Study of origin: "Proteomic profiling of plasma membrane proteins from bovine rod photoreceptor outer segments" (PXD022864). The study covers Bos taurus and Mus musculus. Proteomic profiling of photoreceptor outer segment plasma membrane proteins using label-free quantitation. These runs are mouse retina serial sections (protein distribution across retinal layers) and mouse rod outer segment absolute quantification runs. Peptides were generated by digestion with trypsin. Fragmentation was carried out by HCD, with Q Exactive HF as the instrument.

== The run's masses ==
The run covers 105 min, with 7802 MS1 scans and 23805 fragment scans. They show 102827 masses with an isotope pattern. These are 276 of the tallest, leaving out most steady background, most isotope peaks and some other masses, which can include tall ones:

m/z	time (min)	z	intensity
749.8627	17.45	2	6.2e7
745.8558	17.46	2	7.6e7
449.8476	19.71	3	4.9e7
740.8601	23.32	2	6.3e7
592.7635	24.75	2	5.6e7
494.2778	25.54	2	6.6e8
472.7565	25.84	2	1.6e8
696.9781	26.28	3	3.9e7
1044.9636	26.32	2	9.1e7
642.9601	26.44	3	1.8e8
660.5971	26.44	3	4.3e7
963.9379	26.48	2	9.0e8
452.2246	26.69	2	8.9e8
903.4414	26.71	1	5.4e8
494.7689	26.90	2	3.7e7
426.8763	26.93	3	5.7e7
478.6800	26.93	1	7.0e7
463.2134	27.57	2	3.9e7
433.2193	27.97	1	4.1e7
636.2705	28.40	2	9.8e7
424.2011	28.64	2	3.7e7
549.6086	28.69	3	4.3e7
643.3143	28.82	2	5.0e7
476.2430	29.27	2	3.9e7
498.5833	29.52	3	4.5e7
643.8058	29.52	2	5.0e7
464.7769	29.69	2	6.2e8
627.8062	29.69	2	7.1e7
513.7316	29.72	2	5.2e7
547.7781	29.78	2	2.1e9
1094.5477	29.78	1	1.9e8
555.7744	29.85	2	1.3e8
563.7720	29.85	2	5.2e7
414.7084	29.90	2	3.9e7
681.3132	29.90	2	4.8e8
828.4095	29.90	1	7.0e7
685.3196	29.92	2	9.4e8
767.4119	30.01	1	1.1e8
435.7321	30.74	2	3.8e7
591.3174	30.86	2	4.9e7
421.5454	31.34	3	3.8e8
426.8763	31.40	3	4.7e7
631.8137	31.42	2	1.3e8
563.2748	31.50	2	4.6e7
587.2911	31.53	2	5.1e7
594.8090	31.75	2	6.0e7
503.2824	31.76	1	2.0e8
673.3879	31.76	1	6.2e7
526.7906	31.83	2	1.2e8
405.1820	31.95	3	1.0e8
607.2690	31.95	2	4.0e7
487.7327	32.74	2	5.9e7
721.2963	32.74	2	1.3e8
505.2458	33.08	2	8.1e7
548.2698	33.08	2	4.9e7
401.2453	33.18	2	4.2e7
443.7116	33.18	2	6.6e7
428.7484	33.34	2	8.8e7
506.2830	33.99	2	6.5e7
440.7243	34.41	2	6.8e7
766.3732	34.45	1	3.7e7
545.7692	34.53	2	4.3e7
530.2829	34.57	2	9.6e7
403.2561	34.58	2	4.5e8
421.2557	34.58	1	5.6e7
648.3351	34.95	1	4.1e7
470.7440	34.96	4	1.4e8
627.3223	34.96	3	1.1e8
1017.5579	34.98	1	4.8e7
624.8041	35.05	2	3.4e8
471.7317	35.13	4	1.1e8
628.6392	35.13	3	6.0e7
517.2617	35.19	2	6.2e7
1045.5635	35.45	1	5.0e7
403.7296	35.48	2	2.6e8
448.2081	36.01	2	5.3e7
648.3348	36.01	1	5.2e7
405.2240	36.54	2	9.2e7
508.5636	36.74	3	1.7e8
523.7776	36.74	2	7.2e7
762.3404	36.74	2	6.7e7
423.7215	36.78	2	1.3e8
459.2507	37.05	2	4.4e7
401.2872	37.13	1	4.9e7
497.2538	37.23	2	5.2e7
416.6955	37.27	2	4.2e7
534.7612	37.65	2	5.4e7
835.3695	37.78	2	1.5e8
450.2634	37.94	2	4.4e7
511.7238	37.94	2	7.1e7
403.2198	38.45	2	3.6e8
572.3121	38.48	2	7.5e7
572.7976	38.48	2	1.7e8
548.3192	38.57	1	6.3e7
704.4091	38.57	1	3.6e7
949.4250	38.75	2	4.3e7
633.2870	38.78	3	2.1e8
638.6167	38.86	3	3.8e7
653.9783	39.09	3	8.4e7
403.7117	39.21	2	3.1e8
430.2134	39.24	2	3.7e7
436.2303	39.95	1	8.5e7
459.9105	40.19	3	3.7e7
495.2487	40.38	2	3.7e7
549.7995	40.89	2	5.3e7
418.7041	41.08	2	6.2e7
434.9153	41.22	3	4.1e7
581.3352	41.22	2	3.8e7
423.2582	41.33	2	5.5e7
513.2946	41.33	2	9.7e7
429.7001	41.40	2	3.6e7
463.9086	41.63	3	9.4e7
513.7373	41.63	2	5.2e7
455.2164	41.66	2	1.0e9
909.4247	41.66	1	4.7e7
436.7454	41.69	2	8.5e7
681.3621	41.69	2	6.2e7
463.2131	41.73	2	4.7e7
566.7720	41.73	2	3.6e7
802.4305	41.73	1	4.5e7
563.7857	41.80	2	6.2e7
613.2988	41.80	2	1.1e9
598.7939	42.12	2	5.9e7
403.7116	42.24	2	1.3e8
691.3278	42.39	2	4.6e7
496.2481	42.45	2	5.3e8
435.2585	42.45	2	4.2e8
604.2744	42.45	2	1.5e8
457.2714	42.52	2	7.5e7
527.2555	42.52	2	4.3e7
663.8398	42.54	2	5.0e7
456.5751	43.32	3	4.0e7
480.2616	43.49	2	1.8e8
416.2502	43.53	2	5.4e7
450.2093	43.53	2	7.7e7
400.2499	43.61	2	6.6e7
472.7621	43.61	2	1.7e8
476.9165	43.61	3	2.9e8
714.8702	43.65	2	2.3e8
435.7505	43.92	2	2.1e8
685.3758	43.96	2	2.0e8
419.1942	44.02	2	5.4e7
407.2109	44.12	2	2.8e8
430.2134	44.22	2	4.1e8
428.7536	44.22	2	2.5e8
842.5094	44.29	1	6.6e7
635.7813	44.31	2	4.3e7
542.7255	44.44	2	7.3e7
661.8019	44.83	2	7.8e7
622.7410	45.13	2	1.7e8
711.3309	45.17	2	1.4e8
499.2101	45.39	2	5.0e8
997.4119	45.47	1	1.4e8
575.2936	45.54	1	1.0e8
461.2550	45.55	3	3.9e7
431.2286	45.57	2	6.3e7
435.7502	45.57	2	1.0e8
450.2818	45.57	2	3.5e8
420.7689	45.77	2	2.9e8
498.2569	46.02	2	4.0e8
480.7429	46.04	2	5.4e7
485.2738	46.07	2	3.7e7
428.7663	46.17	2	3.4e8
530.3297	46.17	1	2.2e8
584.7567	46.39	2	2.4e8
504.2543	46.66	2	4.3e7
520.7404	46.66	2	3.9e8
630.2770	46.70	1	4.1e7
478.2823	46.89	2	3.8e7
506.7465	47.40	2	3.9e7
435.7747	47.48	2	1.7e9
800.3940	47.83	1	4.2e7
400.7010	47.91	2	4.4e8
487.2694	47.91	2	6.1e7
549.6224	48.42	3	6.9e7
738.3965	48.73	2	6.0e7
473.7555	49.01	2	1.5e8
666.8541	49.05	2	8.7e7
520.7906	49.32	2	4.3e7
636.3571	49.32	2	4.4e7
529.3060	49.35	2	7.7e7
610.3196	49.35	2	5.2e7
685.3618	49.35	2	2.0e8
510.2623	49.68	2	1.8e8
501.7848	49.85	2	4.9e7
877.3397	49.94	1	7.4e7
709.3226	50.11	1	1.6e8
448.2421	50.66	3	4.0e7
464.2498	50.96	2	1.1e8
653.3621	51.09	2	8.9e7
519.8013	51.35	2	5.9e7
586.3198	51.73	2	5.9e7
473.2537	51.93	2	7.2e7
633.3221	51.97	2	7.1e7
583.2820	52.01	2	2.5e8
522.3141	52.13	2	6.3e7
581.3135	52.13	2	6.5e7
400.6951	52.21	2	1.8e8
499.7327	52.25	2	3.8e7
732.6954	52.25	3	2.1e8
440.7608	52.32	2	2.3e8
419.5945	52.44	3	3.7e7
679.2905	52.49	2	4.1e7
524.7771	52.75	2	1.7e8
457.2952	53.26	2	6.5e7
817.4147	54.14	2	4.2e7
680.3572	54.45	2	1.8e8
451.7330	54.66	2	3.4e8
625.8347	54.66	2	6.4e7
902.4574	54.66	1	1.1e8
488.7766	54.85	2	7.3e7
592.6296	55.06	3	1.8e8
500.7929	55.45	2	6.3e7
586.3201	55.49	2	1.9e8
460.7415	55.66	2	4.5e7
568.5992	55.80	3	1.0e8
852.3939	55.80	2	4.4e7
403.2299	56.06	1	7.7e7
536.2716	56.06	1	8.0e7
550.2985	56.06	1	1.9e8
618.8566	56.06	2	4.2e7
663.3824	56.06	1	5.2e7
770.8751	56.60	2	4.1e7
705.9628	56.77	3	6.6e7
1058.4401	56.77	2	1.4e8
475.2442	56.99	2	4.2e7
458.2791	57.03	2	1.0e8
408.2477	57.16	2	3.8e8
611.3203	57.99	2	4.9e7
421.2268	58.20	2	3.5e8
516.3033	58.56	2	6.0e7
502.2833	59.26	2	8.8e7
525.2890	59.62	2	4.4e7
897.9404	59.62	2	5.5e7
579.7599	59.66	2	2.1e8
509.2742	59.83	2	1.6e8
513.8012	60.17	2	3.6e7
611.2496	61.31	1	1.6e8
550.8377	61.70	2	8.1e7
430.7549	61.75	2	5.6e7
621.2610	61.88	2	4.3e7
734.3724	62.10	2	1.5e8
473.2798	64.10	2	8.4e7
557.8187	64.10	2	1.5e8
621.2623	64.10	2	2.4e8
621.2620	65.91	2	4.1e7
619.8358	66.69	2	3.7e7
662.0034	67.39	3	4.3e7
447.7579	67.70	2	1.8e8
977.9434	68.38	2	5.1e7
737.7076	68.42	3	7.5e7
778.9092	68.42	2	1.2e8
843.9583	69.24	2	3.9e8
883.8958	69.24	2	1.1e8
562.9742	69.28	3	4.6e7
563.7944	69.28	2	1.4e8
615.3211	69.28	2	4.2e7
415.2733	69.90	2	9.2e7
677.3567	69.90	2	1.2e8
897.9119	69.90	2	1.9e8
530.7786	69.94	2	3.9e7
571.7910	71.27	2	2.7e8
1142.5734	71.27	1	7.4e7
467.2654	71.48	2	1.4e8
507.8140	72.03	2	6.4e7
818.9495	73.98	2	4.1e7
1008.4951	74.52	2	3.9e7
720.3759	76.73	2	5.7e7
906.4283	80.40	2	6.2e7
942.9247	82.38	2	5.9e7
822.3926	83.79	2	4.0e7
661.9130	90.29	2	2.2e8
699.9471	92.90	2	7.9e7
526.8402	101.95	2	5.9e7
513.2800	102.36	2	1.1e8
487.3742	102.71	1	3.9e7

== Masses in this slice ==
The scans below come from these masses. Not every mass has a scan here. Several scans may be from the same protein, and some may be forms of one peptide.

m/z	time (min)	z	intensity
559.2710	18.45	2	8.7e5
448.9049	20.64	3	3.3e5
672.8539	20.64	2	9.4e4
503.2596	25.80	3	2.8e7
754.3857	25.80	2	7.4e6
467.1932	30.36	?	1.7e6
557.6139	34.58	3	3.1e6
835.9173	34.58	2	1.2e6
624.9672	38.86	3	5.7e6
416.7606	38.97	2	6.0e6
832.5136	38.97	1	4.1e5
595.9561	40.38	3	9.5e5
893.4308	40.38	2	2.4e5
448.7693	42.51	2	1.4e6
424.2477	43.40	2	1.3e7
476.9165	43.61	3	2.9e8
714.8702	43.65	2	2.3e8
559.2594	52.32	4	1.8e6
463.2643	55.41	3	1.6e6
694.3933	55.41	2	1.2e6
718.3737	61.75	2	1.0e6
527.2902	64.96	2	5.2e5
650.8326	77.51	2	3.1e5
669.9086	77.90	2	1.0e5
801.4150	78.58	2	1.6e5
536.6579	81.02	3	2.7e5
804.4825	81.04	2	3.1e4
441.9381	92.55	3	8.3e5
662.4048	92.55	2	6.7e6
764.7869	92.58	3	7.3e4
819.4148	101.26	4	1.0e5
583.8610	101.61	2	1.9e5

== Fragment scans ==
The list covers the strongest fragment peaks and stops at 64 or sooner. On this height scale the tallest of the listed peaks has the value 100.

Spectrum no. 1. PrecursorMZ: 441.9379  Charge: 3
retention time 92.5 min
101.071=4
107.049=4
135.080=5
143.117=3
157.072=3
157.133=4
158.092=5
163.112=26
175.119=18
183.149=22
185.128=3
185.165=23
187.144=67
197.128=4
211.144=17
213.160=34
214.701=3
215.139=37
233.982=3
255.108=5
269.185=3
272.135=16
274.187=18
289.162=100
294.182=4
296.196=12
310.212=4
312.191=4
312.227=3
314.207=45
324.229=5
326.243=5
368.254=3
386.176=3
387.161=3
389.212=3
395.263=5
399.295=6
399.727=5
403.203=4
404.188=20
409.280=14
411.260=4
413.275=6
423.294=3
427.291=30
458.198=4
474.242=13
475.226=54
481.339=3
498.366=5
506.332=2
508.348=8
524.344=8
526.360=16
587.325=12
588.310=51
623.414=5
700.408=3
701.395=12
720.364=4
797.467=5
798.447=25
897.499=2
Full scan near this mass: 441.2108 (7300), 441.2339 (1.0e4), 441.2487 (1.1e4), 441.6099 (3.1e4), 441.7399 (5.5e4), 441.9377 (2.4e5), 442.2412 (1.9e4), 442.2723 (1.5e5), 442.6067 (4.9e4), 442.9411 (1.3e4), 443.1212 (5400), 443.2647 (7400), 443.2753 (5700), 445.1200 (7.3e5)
Match: TLVLVPLLAN[Deamidated]NR [firm]
Protein: S-arrestin (Sag, P20443)
Fragment assignments:
- int LA-CO, 157.133
- y1-NH3+, 158.092
- y1+, 175.119
- int PL-CO, 183.149
- int LA, 185.128
- int LV-CO, 185.165
- a2+, 187.144
- b2-H2O+, 197.128
- int PL, 211.144
- int LV, 213.160
- b2+, 215.139
- y2-NH3+, 272.135
- y2+, 289.162
- b3-H2O+, 296.196
- int LVP, 310.212
- int VLV, 312.227
- b3+, 314.207
- int PLL, 324.229
- int LVL, 326.243
- y3-H2O+, 386.176
- y3-NH3+, 387.161
- int PLLA, 395.263
- a4+, 399.295
- y7++, 399.727
- y3+, 404.188
- b4-H2O+, 409.280
- int LVPL, 423.294
- b4+, 427.291
- y4-NH3+, 458.198
- y4+, 475.226
- a5+, 498.366
- b5-H2O+, 508.348
- b5+, 526.360
- y5+, 588.310
- b6+, 623.414
- y6+, 701.395
- y7+, 798.447

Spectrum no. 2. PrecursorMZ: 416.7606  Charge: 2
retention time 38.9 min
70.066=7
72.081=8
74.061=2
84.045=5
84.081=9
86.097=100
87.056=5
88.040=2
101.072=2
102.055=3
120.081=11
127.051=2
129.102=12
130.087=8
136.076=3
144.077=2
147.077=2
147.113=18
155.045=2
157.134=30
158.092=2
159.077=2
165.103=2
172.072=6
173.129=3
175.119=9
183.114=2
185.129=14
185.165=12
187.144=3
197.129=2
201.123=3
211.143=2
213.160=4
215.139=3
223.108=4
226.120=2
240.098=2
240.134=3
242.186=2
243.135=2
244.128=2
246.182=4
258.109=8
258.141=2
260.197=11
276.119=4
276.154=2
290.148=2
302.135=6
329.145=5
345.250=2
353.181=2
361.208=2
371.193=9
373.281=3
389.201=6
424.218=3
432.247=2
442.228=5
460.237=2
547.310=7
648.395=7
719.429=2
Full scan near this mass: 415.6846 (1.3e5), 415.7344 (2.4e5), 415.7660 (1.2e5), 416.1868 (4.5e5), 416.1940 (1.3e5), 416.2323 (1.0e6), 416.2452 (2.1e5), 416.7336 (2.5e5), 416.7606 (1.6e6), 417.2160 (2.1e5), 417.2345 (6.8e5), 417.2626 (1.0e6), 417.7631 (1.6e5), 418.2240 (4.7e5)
Match: LASSTIIK [good]
Protein: S-arrestin (Sag, P20443)
Fragment assignments:
- imm. T, 74.061
- imm. K-NH3, 84.081
- imm. L/I, 86.097
- y1-H2O+, 129.102
- y1-NH3+, 130.087
- y1+, 147.113
- a2+, 157.134
- int AS, 159.077
- b2+, 185.129
- int TI-CO, 187.144
- int TI-H2O, 197.129
- int TI, 215.139
- y2-H2O+, 242.186
- int SST-H2O, 258.109
- y2+, 260.197
- int SST, 276.119
- y3+, 373.281
- int SSTI, 389.201
- a5+, 432.247
- b5-H2O+, 442.228
- b5+, 460.237
- y6+, 648.395
- y7+, 719.429

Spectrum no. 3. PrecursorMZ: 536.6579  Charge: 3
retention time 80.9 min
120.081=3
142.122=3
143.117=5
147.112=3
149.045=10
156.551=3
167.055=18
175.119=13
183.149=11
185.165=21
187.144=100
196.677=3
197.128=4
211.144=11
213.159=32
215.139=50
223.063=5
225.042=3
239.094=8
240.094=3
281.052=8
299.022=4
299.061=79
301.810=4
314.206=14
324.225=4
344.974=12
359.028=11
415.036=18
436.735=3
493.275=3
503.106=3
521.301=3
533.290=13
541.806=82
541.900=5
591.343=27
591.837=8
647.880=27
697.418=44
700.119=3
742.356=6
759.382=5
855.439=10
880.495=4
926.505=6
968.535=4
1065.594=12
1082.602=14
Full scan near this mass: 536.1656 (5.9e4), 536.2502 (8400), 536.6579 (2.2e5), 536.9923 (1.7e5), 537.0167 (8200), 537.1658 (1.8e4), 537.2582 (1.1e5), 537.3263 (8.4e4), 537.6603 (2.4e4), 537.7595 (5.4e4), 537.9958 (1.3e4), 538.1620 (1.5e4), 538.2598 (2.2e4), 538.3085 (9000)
Relative to scan 1, this peptide measures about 284.16 Da heavier. Shared peaks include scan 1's b2+, b3+ and y1+. Shifted by that mass, divided by the ion's charge: scan 1's y4+ to 759.382 (y6+ here), y7+ to 1082.602 (y9+ here), y7++ to 541.806 (y9++ here).
Match: TLVLVPLLANNRER [firm]
Protein: S-arrestin (Sag, P20443)
Fragment assignments:
- y1+, 175.119
- int PL-CO, 183.149
- int LV-CO, 185.165
- a2+, 187.144
- b2-H2O+, 197.128
- int PL, 211.144
- int LV, 213.159
- b2+, 215.139
- b3+, 314.206
- int PLL, 324.225
- y7++, 436.735
- y8++, 493.275
- y9-NH3++, 533.290
- y9++, 541.806
- y10++, 591.343
- y11++, 647.880
- y12++, 697.418
- y6-NH3+, 742.356
- y6+, 759.382
- y7-NH3+, 855.439
- y8-NH3+, 968.535
- y9-NH3+, 1065.594
- y9+, 1082.602

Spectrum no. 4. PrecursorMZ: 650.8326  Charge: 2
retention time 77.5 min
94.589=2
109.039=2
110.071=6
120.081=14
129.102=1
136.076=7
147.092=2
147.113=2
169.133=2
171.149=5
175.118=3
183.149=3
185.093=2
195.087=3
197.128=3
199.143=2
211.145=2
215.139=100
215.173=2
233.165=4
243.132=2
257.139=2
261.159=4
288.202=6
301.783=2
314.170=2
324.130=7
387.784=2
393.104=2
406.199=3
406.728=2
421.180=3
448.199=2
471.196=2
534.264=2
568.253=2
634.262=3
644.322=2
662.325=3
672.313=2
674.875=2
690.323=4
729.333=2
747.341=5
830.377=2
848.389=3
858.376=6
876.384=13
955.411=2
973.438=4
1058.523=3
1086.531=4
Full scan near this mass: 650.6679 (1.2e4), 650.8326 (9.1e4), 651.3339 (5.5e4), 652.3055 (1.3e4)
Match: EIYFHGEPIPV [firm]
Protein: S-arrestin (Sag, P20443)
Fragment assignments:
- imm. H, 110.071
- imm. F, 120.081
- imm. Y, 136.076
- int PI-CO, 183.149
- int HG, 195.087
- y2-H2O+, 197.128
- int PI, 211.145
- y2+, 215.139
- b2+, 243.132
- int HGE, 324.130
- b3+, 406.199
- int HGEP, 421.180
- int YFH, 448.199
- int FHGE, 471.196
- a5+, 662.325
- b5-H2O+, 672.313
- b5+, 690.323
- b6-H2O+, 729.333
- b6+, 747.341
- a7+, 848.389
- b7-H2O+, 858.376
- b7+, 876.384
- b8+, 973.438
- y9+, 1058.523
- b9+, 1086.531

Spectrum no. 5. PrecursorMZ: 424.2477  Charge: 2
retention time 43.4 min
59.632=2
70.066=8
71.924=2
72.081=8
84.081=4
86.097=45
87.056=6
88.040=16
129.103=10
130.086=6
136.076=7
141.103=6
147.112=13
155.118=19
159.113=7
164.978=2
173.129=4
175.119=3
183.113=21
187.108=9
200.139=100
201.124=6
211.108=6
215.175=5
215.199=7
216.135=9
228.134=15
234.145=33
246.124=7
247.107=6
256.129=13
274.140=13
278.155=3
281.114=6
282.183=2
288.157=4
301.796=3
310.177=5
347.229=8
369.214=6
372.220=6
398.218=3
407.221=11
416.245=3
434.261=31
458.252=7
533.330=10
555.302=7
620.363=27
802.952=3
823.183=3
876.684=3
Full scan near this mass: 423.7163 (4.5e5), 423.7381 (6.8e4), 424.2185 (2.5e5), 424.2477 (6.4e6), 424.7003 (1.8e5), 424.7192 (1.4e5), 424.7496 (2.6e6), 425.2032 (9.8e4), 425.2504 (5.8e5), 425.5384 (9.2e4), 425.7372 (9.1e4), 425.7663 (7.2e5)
Match: NLSVSLSK [firm]
Protein: S-arrestin (Sag, P20443)
Fragment assignments:
- imm. V, 72.081
- imm. K-NH3, 84.081
- imm. L/I, 86.097
- a1+, 87.056
- y1-H2O+, 129.103
- y1-NH3+, 130.086
- y1+, 147.112
- int SV-CO, 159.113
- int LS-CO, 173.129
- int LS-H2O, 183.113
- int SV, 187.108
- a2+, 200.139
- int LS, 201.124
- b2-NH3+, 211.108
- y2-H2O+, 216.135
- b2+, 228.134
- y2+, 234.145
- int SVS-H2O, 256.129
- int SVS, 274.140
- int SLS, 288.157
- y3+, 347.229
- y4+, 434.261
- y5+, 533.330
- y6+, 620.363

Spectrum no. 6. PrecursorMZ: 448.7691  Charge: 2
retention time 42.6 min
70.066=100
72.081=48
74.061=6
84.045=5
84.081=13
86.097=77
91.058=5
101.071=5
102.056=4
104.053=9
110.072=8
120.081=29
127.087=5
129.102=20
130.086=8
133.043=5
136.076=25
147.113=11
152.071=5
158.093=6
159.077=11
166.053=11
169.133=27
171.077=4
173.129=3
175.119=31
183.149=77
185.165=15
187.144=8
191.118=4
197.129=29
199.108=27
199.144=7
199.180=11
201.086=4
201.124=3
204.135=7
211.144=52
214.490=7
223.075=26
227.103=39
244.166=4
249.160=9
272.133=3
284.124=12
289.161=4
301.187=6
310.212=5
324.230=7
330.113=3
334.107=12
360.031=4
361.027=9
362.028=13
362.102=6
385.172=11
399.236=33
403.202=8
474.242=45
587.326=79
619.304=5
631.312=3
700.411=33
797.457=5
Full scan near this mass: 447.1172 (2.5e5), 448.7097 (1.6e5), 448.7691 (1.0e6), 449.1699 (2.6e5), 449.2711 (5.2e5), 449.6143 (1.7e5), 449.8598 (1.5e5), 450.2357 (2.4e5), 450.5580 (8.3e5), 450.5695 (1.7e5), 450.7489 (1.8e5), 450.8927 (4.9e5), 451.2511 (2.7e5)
Match: VPLLANNR [firm]
Protein: S-arrestin (Sag, P20443)
Fragment assignments:
- imm. P, 70.066
- imm. V, 72.081
- imm. L/I, 86.097
- y1-NH3+, 158.093
- a2+, 169.133
- y1+, 175.119
- int PL-CO, 183.149
- b2+, 197.129
- int PL, 211.144
- y2-NH3+, 272.133
- y2+, 289.161
- b3+, 310.212
- int PLL, 324.230
- y7++, 399.236
- y3+, 403.202
- y4+, 474.242
- y5+, 587.326
- y6+, 700.411
- y7+, 797.457

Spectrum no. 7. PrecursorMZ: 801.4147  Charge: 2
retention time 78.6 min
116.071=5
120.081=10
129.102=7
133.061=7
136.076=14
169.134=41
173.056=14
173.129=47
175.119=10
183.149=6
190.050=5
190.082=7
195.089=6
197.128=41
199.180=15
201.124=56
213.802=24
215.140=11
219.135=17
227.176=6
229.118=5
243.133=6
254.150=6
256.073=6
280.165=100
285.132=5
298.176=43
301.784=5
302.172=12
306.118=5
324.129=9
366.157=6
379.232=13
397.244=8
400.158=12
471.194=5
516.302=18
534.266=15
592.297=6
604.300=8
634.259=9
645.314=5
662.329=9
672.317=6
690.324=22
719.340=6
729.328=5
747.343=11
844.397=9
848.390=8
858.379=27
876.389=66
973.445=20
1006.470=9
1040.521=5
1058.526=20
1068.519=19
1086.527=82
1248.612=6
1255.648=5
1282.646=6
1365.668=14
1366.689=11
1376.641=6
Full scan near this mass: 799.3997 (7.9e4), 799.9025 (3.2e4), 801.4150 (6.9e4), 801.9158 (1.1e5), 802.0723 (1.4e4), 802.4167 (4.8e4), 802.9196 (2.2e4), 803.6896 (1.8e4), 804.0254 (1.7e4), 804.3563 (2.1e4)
Relative to scan 4, this peptide measures about 301.16 Da heavier. Shared peaks include scan 4's b2+, b5+, b6+, b7+, b8+ and b9+. Shifted by that mass: that scan's y2+ to 516.302 (y5+ here).
Match: EIYFHGEPIPVTVT [firm]
Protein: S-arrestin (Sag, P20443)
Fragment assignments:
- imm. F, 120.081
- imm. Y, 136.076
- int PV-CO, 169.134
- int HG, 195.089
- int PV, 197.128
- y2-H2O+, 201.124
- a2+, 215.140
- y2+, 219.135
- b2+, 243.133
- int PVT-H2O, 280.165
- int FH, 285.132
- int PVT, 298.176
- y3-H2O+, 302.172
- int HGE-H2O, 306.118
- int HGE, 324.129
- int PVTV, 397.244
- y5+, 516.302
- b10++, 592.297
- a5+, 662.329
- b5-H2O+, 672.317
- b5+, 690.324
- b6-H2O+, 729.328
- b6+, 747.343
- a7+, 848.390
- b7-H2O+, 858.379
- b7+, 876.389
- b8+, 973.445
- a9+, 1058.526
- b9-H2O+, 1068.519
- b9+, 1086.527
- b11+, 1282.646
- b12-H2O+, 1365.668

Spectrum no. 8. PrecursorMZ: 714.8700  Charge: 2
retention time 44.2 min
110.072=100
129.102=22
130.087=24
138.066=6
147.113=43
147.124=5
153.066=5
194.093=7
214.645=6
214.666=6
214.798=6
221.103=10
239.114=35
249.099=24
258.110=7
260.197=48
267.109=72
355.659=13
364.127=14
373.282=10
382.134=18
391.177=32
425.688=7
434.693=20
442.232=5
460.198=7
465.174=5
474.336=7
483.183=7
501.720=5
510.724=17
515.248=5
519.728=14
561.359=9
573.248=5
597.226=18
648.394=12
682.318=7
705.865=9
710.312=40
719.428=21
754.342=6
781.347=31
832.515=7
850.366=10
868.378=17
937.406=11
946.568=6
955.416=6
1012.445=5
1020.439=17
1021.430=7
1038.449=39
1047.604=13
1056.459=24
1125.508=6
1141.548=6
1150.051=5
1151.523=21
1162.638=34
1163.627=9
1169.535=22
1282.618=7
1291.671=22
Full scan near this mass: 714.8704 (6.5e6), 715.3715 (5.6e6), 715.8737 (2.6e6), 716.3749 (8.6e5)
Against scan 2, this peptide measures about 596.22 Da heavier. The peaks in common include scan 2's y1+, y2+, y3+, y6+ and y7+. Moved by the same mass: scan 2's b2+ to 781.347 (b7+ here), b5+ to 1056.459 (b10+ here).
Match: HEDTNLASSTIIK [firm]
Protein: S-arrestin (Sag, P20443)
Fragment assignments:
- imm. H, 110.072
- y1-H2O+, 129.102
- y1-NH3+, 130.087
- y1+, 147.113
- a2+, 239.114
- b2-H2O+, 249.099
- y2+, 260.197
- b2+, 267.109
- b6++, 355.659
- b3-H2O+, 364.127
- y3+, 373.282
- b3+, 382.134
- b7++, 391.177
- b8-H2O++, 425.688
- b8++, 434.693
- b4-H2O+, 465.174
- b4+, 483.183
- b10-H2O++, 519.728
- y5+, 561.359
- b5+, 597.226
- y6+, 648.394
- a6+, 682.318
- p-H2O++, 705.865
- b6+, 710.312
- y7+, 719.428
- b7+, 781.347
- y8+, 832.515
- b8-H2O+, 850.366
- b8+, 868.378
- b9-H2O+, 937.406
- b9+, 955.416
- b10-H2O+, 1038.449
- y10+, 1047.604
- b10+, 1056.459
- a11+, 1141.548
- b11-H2O+, 1151.523
- y11+, 1162.638
- b11+, 1169.535
- b12+, 1282.618
- y12+, 1291.671

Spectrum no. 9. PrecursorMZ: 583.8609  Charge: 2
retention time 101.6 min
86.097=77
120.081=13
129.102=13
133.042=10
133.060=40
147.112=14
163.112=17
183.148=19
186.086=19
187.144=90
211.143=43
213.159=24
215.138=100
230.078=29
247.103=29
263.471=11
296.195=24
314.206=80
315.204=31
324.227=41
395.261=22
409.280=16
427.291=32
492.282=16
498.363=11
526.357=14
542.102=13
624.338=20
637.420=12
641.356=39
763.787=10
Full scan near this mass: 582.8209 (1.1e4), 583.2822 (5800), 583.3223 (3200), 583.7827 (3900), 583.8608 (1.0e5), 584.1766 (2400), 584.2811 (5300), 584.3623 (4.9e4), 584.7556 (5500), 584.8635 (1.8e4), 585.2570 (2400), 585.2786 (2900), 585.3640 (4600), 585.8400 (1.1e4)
Compared with scan 3, this peptide measures about 441.24 Da lighter. Shared peaks include that scan's b2+ and b3+. Shifted by that mass: scan 3's y9+ to 641.356 (y6+ here).
Match: TLVLVPLLANN [firm]
Protein: S-arrestin (Sag, P20443)
Fragment assignments:
- imm. L/I, 86.097
- y1+, 133.060
- int PL-CO, 183.148
- int AN, 186.086
- a2+, 187.144
- int PL, 211.143
- int LV, 213.159
- b2+, 215.138
- y2-NH3+, 230.078
- y2+, 247.103
- b3-H2O+, 296.195
- b3+, 314.206
- int PLL, 324.227
- int PLLA, 395.261
- b4-H2O+, 409.280
- b4+, 427.291
- a5+, 498.363
- b5+, 526.357
- y6-NH3+, 624.338
- y6+, 641.356

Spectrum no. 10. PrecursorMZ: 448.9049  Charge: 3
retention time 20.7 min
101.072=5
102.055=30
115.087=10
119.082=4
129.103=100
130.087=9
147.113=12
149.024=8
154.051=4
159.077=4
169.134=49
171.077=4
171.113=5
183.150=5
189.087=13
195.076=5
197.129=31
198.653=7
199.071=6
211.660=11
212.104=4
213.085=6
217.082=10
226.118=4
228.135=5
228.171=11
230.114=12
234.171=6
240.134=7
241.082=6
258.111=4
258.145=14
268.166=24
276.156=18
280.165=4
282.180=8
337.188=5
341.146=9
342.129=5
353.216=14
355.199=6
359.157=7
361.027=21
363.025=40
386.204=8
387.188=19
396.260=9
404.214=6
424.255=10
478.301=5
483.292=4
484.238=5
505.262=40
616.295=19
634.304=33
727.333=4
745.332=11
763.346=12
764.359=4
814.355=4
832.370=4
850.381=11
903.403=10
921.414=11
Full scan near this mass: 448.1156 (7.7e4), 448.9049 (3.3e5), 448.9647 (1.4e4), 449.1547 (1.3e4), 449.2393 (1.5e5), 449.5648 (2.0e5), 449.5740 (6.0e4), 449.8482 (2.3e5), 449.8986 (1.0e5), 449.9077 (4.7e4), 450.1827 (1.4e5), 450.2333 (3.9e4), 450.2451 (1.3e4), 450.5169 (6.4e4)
Match: VKPVASEETQEK [firm]
Protein: S-arrestin (Sag, P20443)
Fragment assignments:
- imm. Q, 101.072
- imm. E, 102.055
- y1-H2O+, 129.103
- y1-NH3+, 130.087
- y1+, 147.113
- b2+, 228.171
- y2-H2O+, 258.145
- int PVA, 268.166
- y2+, 276.156
- int ETQ-H2O, 341.146
- int PVAS, 355.199
- int ETQ, 359.157
- y3-H2O+, 386.204
- y3-NH3+, 387.188
- int KPVA, 396.260
- y3+, 404.214
- b5-NH3+, 478.301
- int PVASE, 484.238
- y4+, 505.262
- y5-H2O+, 616.295
- y5+, 634.304
- y6-H2O+, 745.332
- y6+, 763.346
- y7-H2O+, 832.370
- y7+, 850.381
- y8-H2O+, 903.403
- y8+, 921.414

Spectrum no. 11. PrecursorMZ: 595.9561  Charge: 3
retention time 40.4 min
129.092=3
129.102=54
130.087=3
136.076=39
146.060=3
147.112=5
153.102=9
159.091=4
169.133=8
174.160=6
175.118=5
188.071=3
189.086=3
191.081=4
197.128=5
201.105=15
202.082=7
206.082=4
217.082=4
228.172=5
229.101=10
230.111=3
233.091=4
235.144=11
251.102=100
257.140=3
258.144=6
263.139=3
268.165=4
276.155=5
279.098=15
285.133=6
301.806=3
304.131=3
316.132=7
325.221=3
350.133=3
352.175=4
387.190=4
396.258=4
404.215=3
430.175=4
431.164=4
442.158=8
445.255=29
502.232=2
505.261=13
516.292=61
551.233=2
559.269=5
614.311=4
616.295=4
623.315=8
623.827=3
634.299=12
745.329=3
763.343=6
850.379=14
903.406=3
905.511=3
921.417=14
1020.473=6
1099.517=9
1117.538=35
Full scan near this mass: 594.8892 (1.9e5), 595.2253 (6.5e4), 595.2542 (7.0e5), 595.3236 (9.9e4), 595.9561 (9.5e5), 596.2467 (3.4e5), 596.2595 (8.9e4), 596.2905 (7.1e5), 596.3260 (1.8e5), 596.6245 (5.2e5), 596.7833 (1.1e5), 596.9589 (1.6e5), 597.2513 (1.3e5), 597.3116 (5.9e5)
Against scan 10, this peptide measures about 441.15 Da heavier. Recurring here: scan 10's y1+, y2+, y3+, y4+, y5+, y6+, y7+ and y8+.
Match: DYYVKPVASEETQEK [firm]
Protein: S-arrestin (Sag, P20443)
Fragment assignments:
- y1-H2O+, 129.102
- y1-NH3+, 130.087
- imm. Y, 136.076
- y1+, 147.112
- int PV-CO, 169.133
- int SE-CO, 189.086
- int PV, 197.128
- int SE, 217.082
- int VK, 228.172
- int YV-CO, 235.144
- a2+, 251.102
- y2-H2O+, 258.144
- int YV, 263.139
- int PVA, 268.165
- y2+, 276.155
- b2+, 279.098
- int VKP, 325.221
- y3-NH3+, 387.190
- int KPVA, 396.258
- y3+, 404.215
- b3+, 442.158
- y9-NH3++, 502.232
- y4+, 505.261
- y10++, 559.269
- y11-H2O++, 614.311
- y5-H2O+, 616.295
- y11++, 623.315
- y5+, 634.299
- y6-H2O+, 745.329
- y6+, 763.343
- y7+, 850.379
- y8-H2O+, 903.406
- y8+, 921.417
- y9+, 1020.473
- y10-H2O+, 1099.517
- y10+, 1117.538

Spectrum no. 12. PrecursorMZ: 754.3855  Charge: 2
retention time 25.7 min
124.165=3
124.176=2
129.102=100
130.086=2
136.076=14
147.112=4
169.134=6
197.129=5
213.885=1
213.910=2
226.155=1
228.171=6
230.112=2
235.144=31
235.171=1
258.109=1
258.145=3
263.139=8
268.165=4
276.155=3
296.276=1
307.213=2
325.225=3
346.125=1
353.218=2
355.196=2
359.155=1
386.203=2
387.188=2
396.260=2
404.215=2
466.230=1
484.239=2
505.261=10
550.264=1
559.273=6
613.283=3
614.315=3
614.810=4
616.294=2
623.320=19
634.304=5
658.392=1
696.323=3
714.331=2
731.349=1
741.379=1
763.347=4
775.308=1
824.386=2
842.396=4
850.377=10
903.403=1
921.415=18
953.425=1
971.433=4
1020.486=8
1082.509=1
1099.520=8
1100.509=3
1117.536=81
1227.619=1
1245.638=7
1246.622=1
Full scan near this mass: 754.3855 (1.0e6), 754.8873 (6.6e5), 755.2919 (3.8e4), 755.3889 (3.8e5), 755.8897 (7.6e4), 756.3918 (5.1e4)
Compared with scan 10, this peptide measures about 163.06 Da heavier. The peaks in common include scan 10's y1+, y2+, y3+, y4+, y5+, y6+, y7+ and y8+.
Match: YVKPVASEETQEK [firm]
Protein: S-arrestin (Sag, P20443)
Fragment assignments:
- y1-H2O+, 129.102
- y1-NH3+, 130.086
- imm. Y, 136.076
- y1+, 147.112
- int PV-CO, 169.134
- int PV, 197.129
- int KP, 226.155
- int VK, 228.171
- int TQ, 230.112
- a2+, 235.144
- int QE, 258.109
- y2-H2O+, 258.145
- b2+, 263.139
- int PVA, 268.165
- y2+, 276.155
- int VKP, 325.225
- int SEE, 346.125
- int PVAS, 355.196
- int ETQ, 359.155
- y3-H2O+, 386.203
- y3-NH3+, 387.188
- int KPVA, 396.260
- y3+, 404.215
- int PVASE, 484.239
- y4+, 505.261
- y10-H2O++, 550.264
- y10++, 559.273
- int PVASEE, 613.283
- y11-H2O++, 614.315
- y11-NH3++, 614.810
- y5-H2O+, 616.294
- y11++, 623.320
- y5+, 634.304
- b6+, 658.392
- y6+, 763.347
- y7+, 850.377
- y8-H2O+, 903.403
- y8+, 921.415
- y9+, 1020.486
- y10-H2O+, 1099.520
- y10-NH3+, 1100.509
- y10+, 1117.536
- y11-H2O+, 1227.619
- y11+, 1245.638

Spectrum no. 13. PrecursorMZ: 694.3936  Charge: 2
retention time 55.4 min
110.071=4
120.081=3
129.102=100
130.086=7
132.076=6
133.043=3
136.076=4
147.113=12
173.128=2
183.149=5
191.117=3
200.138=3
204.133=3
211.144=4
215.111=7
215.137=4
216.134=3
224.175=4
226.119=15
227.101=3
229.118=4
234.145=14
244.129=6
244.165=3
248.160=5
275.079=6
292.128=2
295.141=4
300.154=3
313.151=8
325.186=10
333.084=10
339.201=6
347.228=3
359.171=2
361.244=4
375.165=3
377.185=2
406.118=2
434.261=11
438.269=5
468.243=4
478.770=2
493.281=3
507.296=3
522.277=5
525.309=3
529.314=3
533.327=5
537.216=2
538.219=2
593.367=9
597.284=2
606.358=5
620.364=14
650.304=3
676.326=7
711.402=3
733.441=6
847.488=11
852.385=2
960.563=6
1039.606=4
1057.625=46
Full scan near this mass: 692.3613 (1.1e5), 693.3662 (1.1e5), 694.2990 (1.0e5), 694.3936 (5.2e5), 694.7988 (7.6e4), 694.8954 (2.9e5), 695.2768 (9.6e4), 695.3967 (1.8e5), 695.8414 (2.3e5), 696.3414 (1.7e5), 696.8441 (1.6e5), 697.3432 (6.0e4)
Against scan 5, the neutral mass is about 540.29 Da heavier. The peaks in common include scan 5's y1+, y2+, y3+, y4+, y5+ and y6+.
Match: SDKPLNLSVSLSK [firm]
Protein: S-arrestin (Sag, P20443)
Fragment assignments:
- y1-H2O+, 129.102
- y1-NH3+, 130.086
- y1+, 147.113
- y2-H2O+, 216.134
- y2+, 234.145
- b3-H2O+, 313.151
- int PLN, 325.186
- y3+, 347.228
- y4+, 434.261
- int PLNL, 438.269
- y10++, 529.314
- y5+, 533.327
- y11++, 593.367
- y6+, 620.364
- y7+, 733.441
- y8+, 847.488
- y9+, 960.563
- y10-H2O+, 1039.606
- y10+, 1057.625

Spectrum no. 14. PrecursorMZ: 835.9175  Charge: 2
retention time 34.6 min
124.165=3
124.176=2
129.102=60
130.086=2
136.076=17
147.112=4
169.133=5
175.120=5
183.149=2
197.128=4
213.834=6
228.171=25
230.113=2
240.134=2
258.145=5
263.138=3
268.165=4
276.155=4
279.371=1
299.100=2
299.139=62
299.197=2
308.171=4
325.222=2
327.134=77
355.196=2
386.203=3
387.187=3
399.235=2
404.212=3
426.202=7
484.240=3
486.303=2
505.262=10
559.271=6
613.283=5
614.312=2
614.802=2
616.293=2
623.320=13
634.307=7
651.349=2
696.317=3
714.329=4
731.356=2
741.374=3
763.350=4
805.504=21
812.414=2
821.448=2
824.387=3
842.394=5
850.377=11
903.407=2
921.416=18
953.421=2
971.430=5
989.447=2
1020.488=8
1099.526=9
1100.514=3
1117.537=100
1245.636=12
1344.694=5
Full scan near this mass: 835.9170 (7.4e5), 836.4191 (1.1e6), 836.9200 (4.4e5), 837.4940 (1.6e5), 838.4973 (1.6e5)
Relative to scan 11, this peptide measures about 115.03 Da lighter. Shared peaks include that scan's y5+, y6+, y7+, y8+, y9+, y10+, y10++ and y11++. Moved by the same mass: that scan's b3+ to 327.134 (b2+ here).
Match: YYVKPVASEETQEK [firm]
Protein: S-arrestin (Sag, P20443)
Fragment assignments:
- y1-H2O+, 129.102
- y1-NH3+, 130.086
- imm. Y, 136.076
- y1+, 147.112
- int PV-CO, 169.133
- int PV, 197.128
- int VK, 228.171
- int TQ, 230.113
- y2-H2O+, 258.145
- int YV, 263.138
- int PVA, 268.165
- y2+, 276.155
- a2+, 299.139
- int VKP, 325.222
- b2+, 327.134
- int PVAS, 355.196
- y3-H2O+, 386.203
- y3-NH3+, 387.187
- y3+, 404.212
- b3+, 426.202
- int PVASE, 484.240
- y4+, 505.262
- y10++, 559.271
- int PVASEE, 613.283
- y11-H2O++, 614.312
- y11-NH3++, 614.802
- y5-H2O+, 616.293
- y11++, 623.320
- y5+, 634.307
- b5+, 651.349
- y6+, 763.350
- b7+, 821.448
- y7+, 850.377
- y8-H2O+, 903.407
- y8+, 921.416
- y9+, 1020.488
- y10-H2O+, 1099.526
- y10-NH3+, 1100.514
- y10+, 1117.537
- y11+, 1245.636
- y12+, 1344.694

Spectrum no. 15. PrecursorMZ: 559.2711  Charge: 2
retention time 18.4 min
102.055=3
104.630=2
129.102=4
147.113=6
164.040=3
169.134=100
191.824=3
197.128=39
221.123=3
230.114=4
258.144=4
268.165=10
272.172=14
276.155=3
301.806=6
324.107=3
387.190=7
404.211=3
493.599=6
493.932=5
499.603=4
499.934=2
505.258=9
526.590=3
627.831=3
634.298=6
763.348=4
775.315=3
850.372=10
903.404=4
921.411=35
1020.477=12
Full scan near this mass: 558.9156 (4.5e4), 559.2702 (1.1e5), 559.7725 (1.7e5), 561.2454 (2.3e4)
Compared with scan 10, the neutral mass is about 227.17 Da lighter. The peaks in common include that scan's y1+, y2+, y3+, y4+, y5+, y6+, y7+ and y8+.
Match: PVASEETQEK [firm]
Protein: S-arrestin (Sag, P20443)
Fragment assignments:
- imm. E, 102.055
- y1-H2O+, 129.102
- y1+, 147.113
- a2+, 169.134
- b2+, 197.128
- int TQ, 230.114
- y2-H2O+, 258.144
- b3+, 268.165
- y2+, 276.155
- y3-NH3+, 387.190
- y3+, 404.211
- y4+, 505.258
- y5+, 634.298
- y6+, 763.348
- y7+, 850.372
- y8-H2O+, 903.404
- y8+, 921.411
- y9+, 1020.477

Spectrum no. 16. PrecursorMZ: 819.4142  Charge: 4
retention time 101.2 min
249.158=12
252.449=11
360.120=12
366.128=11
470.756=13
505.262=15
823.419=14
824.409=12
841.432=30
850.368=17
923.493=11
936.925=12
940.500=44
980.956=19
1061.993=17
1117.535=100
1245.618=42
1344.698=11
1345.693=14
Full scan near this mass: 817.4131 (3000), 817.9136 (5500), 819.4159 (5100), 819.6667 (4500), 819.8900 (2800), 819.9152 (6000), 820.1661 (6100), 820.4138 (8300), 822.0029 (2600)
Relative to scan 11, this peptide measures about 1488.78 Da heavier. Recurring here: scan 11's y4+, y7+ and y10+.
Match: VSVEQIANVVLYSSDYYVKPVASEETQEK [good]
Protein: S-arrestin (Sag, P20443)
Fragment assignments:
- int SDY, 366.128
- y4+, 505.262
- b8-H2O+, 823.419
- b8-NH3+, 824.409
- b8+, 841.432
- y7+, 850.368
- b9-NH3+, 923.493
- y16++, 936.925
- b9+, 940.500
- y18++, 1061.993
- y10+, 1117.535
- y11+, 1245.618
- y12+, 1344.698
- y12+ isotope, 1345.693

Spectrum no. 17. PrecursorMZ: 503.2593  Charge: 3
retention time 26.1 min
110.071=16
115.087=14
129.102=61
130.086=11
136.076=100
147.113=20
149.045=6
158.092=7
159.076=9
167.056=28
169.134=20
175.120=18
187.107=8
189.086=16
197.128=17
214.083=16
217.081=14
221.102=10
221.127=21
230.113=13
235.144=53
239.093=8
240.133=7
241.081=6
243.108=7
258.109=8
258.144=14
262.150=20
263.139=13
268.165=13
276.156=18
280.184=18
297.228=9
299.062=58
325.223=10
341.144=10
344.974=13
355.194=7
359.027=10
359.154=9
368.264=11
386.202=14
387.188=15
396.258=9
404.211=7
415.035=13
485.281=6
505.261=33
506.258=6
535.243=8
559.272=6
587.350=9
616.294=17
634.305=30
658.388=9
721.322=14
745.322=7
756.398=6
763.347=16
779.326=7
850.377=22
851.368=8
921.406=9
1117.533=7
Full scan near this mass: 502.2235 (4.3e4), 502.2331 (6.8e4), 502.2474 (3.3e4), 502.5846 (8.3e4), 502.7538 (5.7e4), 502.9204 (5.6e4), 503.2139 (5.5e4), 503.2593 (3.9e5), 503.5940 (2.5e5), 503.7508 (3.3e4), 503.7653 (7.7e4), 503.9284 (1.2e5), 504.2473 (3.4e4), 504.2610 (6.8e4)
The same neutral mass as scan 12, at another charge and at about the same time. Recurring here: that scan's y3+, y4+, y5+, y6+, y7+, y8+, y10+ and y10++.
Match: YVKPVASEETQEK [firm]
Protein: S-arrestin (Sag, P20443)
Fragment assignments:
- y1-H2O+, 129.102
- y1-NH3+, 130.086
- imm. Y, 136.076
- y1+, 147.113
- int AS, 159.076
- int PV-CO, 169.134
- int SE-CO, 189.086
- int PV, 197.128
- int SE, 217.081
- int TQ, 230.113
- a2+, 235.144
- int QE, 258.109
- y2-H2O+, 258.144
- b2+, 263.139
- int PVA, 268.165
- y2+, 276.156
- int VKP, 325.223
- int ETQ-H2O, 341.144
- int PVAS, 355.194
- int ETQ, 359.154
- y3-H2O+, 386.202
- y3-NH3+, 387.188
- int KPVA, 396.258
- y3+, 404.211
- y4+, 505.261
- y10++, 559.272
- b5+, 587.350
- y5-H2O+, 616.294
- y5+, 634.305
- b6+, 658.388
- y6-H2O+, 745.322
- y6+, 763.347
- y7+, 850.377
- y8+, 921.406
- y10+, 1117.533

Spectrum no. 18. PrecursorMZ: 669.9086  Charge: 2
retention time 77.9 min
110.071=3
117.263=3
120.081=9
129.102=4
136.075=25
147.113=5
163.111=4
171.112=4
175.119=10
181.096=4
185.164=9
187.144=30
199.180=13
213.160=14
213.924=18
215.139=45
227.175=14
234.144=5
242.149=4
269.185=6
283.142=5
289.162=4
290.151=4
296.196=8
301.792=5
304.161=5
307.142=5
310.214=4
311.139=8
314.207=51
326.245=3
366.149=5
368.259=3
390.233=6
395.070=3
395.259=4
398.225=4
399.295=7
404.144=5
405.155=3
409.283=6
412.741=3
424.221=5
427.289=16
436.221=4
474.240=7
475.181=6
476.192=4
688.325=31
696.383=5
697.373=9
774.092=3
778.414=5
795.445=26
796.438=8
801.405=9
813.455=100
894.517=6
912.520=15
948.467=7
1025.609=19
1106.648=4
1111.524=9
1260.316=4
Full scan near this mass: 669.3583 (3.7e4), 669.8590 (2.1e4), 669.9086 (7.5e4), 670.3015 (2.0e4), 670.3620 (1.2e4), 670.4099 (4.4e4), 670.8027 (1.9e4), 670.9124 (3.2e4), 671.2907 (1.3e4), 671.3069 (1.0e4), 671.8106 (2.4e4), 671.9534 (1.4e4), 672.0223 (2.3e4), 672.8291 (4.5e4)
Relative to scan 1, this peptide measures about 15.01 Da heavier. The peaks in common include scan 1's b2+, b3+, b4+, y1+ and y2+. Shifted by that mass: that scan's y7+ to 813.455.
Match: TLVLVP[Oxidation]LLANNR [fair]
Protein: S-arrestin (Sag, P20443), if the peptide is right
Fragment assignments:
- y1+, 175.119
- int LV-CO, 185.164
- a2+, 187.144
- int LL-CO, 199.180
- int LV, 213.160
- b2+, 215.139
- int LL, 227.175
- y2+, 289.162
- b3-H2O+, 296.196
- b3+, 314.207
- int LVL, 326.245
- a4+, 399.295
- b4-H2O+, 409.283
- b4+, 427.289
- y4+, 474.240
- y7+, 813.455
- y8+, 912.520
- y9+, 1025.609

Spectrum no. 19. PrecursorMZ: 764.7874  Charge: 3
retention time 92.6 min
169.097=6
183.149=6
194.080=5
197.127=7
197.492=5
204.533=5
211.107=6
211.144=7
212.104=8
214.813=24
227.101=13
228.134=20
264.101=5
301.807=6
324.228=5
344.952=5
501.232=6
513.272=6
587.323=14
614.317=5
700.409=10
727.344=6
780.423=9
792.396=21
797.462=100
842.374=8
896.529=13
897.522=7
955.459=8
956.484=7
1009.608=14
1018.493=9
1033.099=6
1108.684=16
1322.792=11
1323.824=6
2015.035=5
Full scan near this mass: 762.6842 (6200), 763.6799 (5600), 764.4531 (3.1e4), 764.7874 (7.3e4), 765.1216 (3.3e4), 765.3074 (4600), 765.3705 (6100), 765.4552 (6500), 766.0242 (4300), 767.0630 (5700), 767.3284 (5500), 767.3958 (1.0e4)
Match: VQPNSTLTKTLVLVPLLANNR isolated at M+1 [good]
Protein: S-arrestin (Sag, P20443)
Fragment assignments:
- int PL-CO, 183.149
- int VP, 197.127
- b2-NH3+, 211.107
- int PL, 211.144
- int PN, 212.104
- b2+, 228.134
- int PLL, 324.228
- y5+, 587.323
- int PNSTLT, 614.317
- y6+, 700.409
- y7+, 797.462
- y8+, 896.529
- y9+, 1009.608
- y10+, 1108.684

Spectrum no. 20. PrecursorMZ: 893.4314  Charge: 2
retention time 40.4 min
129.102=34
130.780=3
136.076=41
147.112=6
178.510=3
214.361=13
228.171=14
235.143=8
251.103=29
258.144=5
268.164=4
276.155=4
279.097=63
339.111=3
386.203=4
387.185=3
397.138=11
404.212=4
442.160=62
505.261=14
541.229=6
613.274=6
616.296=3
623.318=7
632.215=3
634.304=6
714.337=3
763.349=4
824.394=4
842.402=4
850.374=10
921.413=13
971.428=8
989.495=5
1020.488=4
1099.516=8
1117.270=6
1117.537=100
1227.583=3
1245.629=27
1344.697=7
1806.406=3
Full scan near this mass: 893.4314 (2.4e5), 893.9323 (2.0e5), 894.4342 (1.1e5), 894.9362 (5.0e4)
Same neutral mass as scan 11, at another charge and at about the same time. Recurring here: scan 11's y4+, y5+, y6+, y7+, y8+, y9+, y10+ and y11++.
Match: DYYVKPVASEETQEK [firm]
Protein: S-arrestin (Sag, P20443)
Fragment assignments:
- y1-H2O+, 129.102
- imm. Y, 136.076
- y1+, 147.112
- int VK, 228.171
- a2+, 251.103
- y2-H2O+, 258.144
- int PVA, 268.164
- y2+, 276.155
- b2+, 279.097
- y3-H2O+, 386.203
- y3-NH3+, 387.185
- y3+, 404.212
- b3+, 442.160
- y4+, 505.261
- b4+, 541.229
- y5-H2O+, 616.296
- y11++, 623.318
- y5+, 634.304
- y6+, 763.349
- y7+, 850.374
- y8+, 921.413
- y9+, 1020.488
- y10-H2O+, 1099.516
- y10+, 1117.537
- y11+, 1245.629
- y12+, 1344.697

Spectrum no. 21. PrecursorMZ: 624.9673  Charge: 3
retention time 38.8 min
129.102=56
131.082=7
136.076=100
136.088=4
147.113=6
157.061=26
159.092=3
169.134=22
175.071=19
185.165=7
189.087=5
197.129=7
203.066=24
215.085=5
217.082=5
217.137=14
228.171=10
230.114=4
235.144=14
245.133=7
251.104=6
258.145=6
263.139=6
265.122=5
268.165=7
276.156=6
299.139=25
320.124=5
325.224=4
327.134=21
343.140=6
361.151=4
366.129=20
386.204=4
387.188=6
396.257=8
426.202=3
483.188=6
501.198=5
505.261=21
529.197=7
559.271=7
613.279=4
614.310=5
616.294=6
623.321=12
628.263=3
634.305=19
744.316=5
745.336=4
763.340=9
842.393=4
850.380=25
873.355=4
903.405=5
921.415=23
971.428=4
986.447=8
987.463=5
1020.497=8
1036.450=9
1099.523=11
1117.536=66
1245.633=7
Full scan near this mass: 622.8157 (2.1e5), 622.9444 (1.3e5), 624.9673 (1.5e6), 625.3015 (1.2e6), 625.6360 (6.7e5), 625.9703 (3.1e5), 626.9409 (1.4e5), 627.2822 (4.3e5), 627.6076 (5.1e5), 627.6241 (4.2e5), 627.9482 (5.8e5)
Relative to scan 20, this peptide measures about 87.03 Da heavier. Shared peaks include that scan's y2+, y4+, y5+, y7+, y8+, y10+, y11+ and y11++. Shifted by that mass: scan 20's b2+ to 366.129 (b3+ here), b3+ to 529.197 (b4+ here), b4+ to 628.263 (b5+ here).
Match: SDYYVKPVASEETQEK [firm]
Protein: S-arrestin (Sag, P20443)
Fragment assignments:
- y1-H2O+, 129.102
- imm. Y, 136.076
- y1+, 147.113
- int PV-CO, 169.134
- a2+, 175.071
- int SE-CO, 189.087
- int PV, 197.129
- b2+, 203.066
- int SE, 217.082
- int VK, 228.171
- int TQ, 230.114
- int YV-CO, 235.144
- y2-H2O+, 258.145
- int YV, 263.139
- int PVA, 268.165
- y2+, 276.156
- int YY-CO, 299.139
- int VKP, 325.224
- int YY, 327.134
- b3+, 366.129
- y3-H2O+, 386.204
- y3-NH3+, 387.188
- int KPVA, 396.257
- int YYV, 426.202
- a4+, 501.198
- y4+, 505.261
- b4+, 529.197
- y10++, 559.271
- int PVASEE, 613.279
- y11-H2O++, 614.310
- y5-H2O+, 616.294
- y11++, 623.321
- b5+, 628.263
- y5+, 634.305
- y6-H2O+, 745.336
- y7+, 850.380
- y8-H2O+, 903.405
- y8+, 921.415
- y10-H2O+, 1099.523
- y10+, 1117.536
- y11+, 1245.633

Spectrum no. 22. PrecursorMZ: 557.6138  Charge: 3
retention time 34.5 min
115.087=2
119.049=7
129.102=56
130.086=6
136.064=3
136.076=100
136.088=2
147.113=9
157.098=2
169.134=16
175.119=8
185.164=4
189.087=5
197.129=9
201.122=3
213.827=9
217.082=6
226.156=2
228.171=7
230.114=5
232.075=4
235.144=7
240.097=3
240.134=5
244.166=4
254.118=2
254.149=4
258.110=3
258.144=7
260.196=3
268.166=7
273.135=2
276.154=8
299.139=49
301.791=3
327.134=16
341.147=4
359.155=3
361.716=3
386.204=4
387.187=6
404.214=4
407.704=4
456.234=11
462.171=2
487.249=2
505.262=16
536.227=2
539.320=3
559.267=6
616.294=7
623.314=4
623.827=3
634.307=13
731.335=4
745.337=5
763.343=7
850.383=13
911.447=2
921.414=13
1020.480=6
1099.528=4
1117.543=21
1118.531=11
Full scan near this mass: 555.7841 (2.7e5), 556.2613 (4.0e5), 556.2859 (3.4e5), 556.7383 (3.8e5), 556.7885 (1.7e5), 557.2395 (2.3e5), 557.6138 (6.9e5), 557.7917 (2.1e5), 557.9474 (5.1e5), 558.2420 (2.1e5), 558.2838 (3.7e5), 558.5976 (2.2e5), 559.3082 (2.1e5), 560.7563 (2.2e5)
Same neutral mass as scan 14, at another charge and at about the same time. The peaks in common include scan 14's y5+, y6+, y7+, y8+, y9+, y10+, y10++ and y11++.
Match: YYVKPVASEETQEK [firm]
Protein: S-arrestin (Sag, P20443)
Fragment assignments:
- y1-H2O+, 129.102
- y1-NH3+, 130.086
- imm. Y, 136.076
- y1+, 147.113
- int PV-CO, 169.134
- int SE-CO, 189.087
- int PV, 197.129
- int SE, 217.082
- int KP, 226.156
- int VK, 228.171
- int TQ, 230.114
- int QE-H2O, 240.097
- int QE, 258.110
- y2-H2O+, 258.144
- int PVA, 268.166
- y2+, 276.154
- a2+, 299.139
- b2+, 327.134
- int ETQ-H2O, 341.147
- int ETQ, 359.155
- y3-H2O+, 386.204
- y3-NH3+, 387.187
- y3+, 404.214
- y4-H2O+, 487.249
- y4+, 505.262
- y10++, 559.267
- y5-H2O+, 616.294
- y11++, 623.314
- y5+, 634.307
- y6-H2O+, 745.337
- y6+, 763.343
- y7+, 850.383
- y8+, 921.414
- y9+, 1020.480
- y10-H2O+, 1099.528
- y10+, 1117.543

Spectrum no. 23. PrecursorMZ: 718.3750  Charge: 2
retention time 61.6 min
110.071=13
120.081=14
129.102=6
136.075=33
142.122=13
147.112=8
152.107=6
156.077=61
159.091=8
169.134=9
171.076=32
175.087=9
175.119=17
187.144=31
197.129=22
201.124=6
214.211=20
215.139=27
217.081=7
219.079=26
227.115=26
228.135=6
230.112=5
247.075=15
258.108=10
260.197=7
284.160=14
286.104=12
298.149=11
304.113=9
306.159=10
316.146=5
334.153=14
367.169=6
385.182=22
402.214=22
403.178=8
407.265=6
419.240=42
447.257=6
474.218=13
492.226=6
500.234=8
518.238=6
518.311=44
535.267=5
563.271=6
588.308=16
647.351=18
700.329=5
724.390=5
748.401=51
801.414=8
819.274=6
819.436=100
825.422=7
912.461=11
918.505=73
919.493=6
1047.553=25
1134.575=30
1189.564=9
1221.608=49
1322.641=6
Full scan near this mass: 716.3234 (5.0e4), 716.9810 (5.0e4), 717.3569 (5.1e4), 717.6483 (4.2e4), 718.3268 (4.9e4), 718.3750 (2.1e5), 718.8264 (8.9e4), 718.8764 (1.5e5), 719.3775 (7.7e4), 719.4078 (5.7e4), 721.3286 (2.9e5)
Match: LTSSEVATEVPFR [firm]
Protein: S-arrestin (Sag, P20443)
Fragment assignments:
- imm. F, 120.081
- y1+, 175.119
- a2+, 187.144
- b2-H2O+, 197.129
- b2+, 215.139
- int SE, 217.081
- b3-H2O+, 284.160
- int SSE-H2O, 286.104
- int SSE, 304.113
- y3-NH3+, 402.214
- y3+, 419.240
- b5-H2O+, 500.234
- b5+, 518.238
- y4+, 518.311
- y5+, 647.351
- y6+, 748.401
- y7-H2O+, 801.414
- y7+, 819.436
- y8+, 918.505
- y9+, 1047.553
- y10+, 1134.575
- y11+, 1221.608
- y12+, 1322.641

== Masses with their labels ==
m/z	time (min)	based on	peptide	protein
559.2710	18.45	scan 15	PVASEETQEK	Sag
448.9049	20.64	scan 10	VKPVASEETQEK	Sag
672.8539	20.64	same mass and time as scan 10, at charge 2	VKPVASEETQEK	Sag
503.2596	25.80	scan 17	YVKPVASEETQEK	Sag
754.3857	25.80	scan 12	YVKPVASEETQEK	Sag
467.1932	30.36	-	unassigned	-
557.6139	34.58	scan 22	YYVKPVASEETQEK	Sag
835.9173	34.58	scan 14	YYVKPVASEETQEK	Sag
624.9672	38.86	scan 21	SDYYVKPVASEETQEK	Sag
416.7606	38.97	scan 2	LASSTIIK	Sag
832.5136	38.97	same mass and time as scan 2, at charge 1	LASSTIIK	Sag
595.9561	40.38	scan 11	DYYVKPVASEETQEK	Sag
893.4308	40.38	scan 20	DYYVKPVASEETQEK	Sag
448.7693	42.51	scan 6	VPLLANNR	Sag
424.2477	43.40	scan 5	NLSVSLSK	Sag
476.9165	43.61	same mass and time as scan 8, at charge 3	HEDTNLASSTIIK	Sag
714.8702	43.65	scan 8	HEDTNLASSTIIK	Sag
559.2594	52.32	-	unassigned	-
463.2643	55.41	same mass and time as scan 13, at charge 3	SDKPLNLSVSLSK	Sag
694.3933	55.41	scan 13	SDKPLNLSVSLSK	Sag
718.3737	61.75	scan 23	LTSSEVATEVPFR	Sag
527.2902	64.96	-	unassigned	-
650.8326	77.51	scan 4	EIYFHGEPIPV	Sag
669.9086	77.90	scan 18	TLVLVP[Oxidation]LLANNR (uncertain)	Sag, if the peptide is right
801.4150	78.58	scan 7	EIYFHGEPIPVTVT	Sag
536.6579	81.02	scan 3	TLVLVPLLANNRER	Sag
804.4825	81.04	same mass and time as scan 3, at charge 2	TLVLVPLLANNRER	Sag
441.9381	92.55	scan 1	TLVLVPLLAN[Deamidated]NR	Sag
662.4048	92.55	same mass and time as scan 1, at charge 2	TLVLVPLLAN[Deamidated]NR	Sag
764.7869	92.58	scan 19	VQPNSTLTKTLVLVPLLANNR isolated at M+1	Sag
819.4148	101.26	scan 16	VSVEQIANVVLYSSDYYVKPVASEETQEK	Sag
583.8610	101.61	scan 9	TLVLVPLLANN	Sag

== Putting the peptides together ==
- Scans 1, 2, 3, 4, 5, 6, 7, 8, 9, 10, 11, 12, 13, 14, 15, 16, 17, 19, 20, 21, 22 and 23: 19 peptides of S-arrestin (Sag, P20443). These scans cover residues 200-226, 240-291, 302-314 and 343-355 of its 403 residues. Scan 18 may belong here too.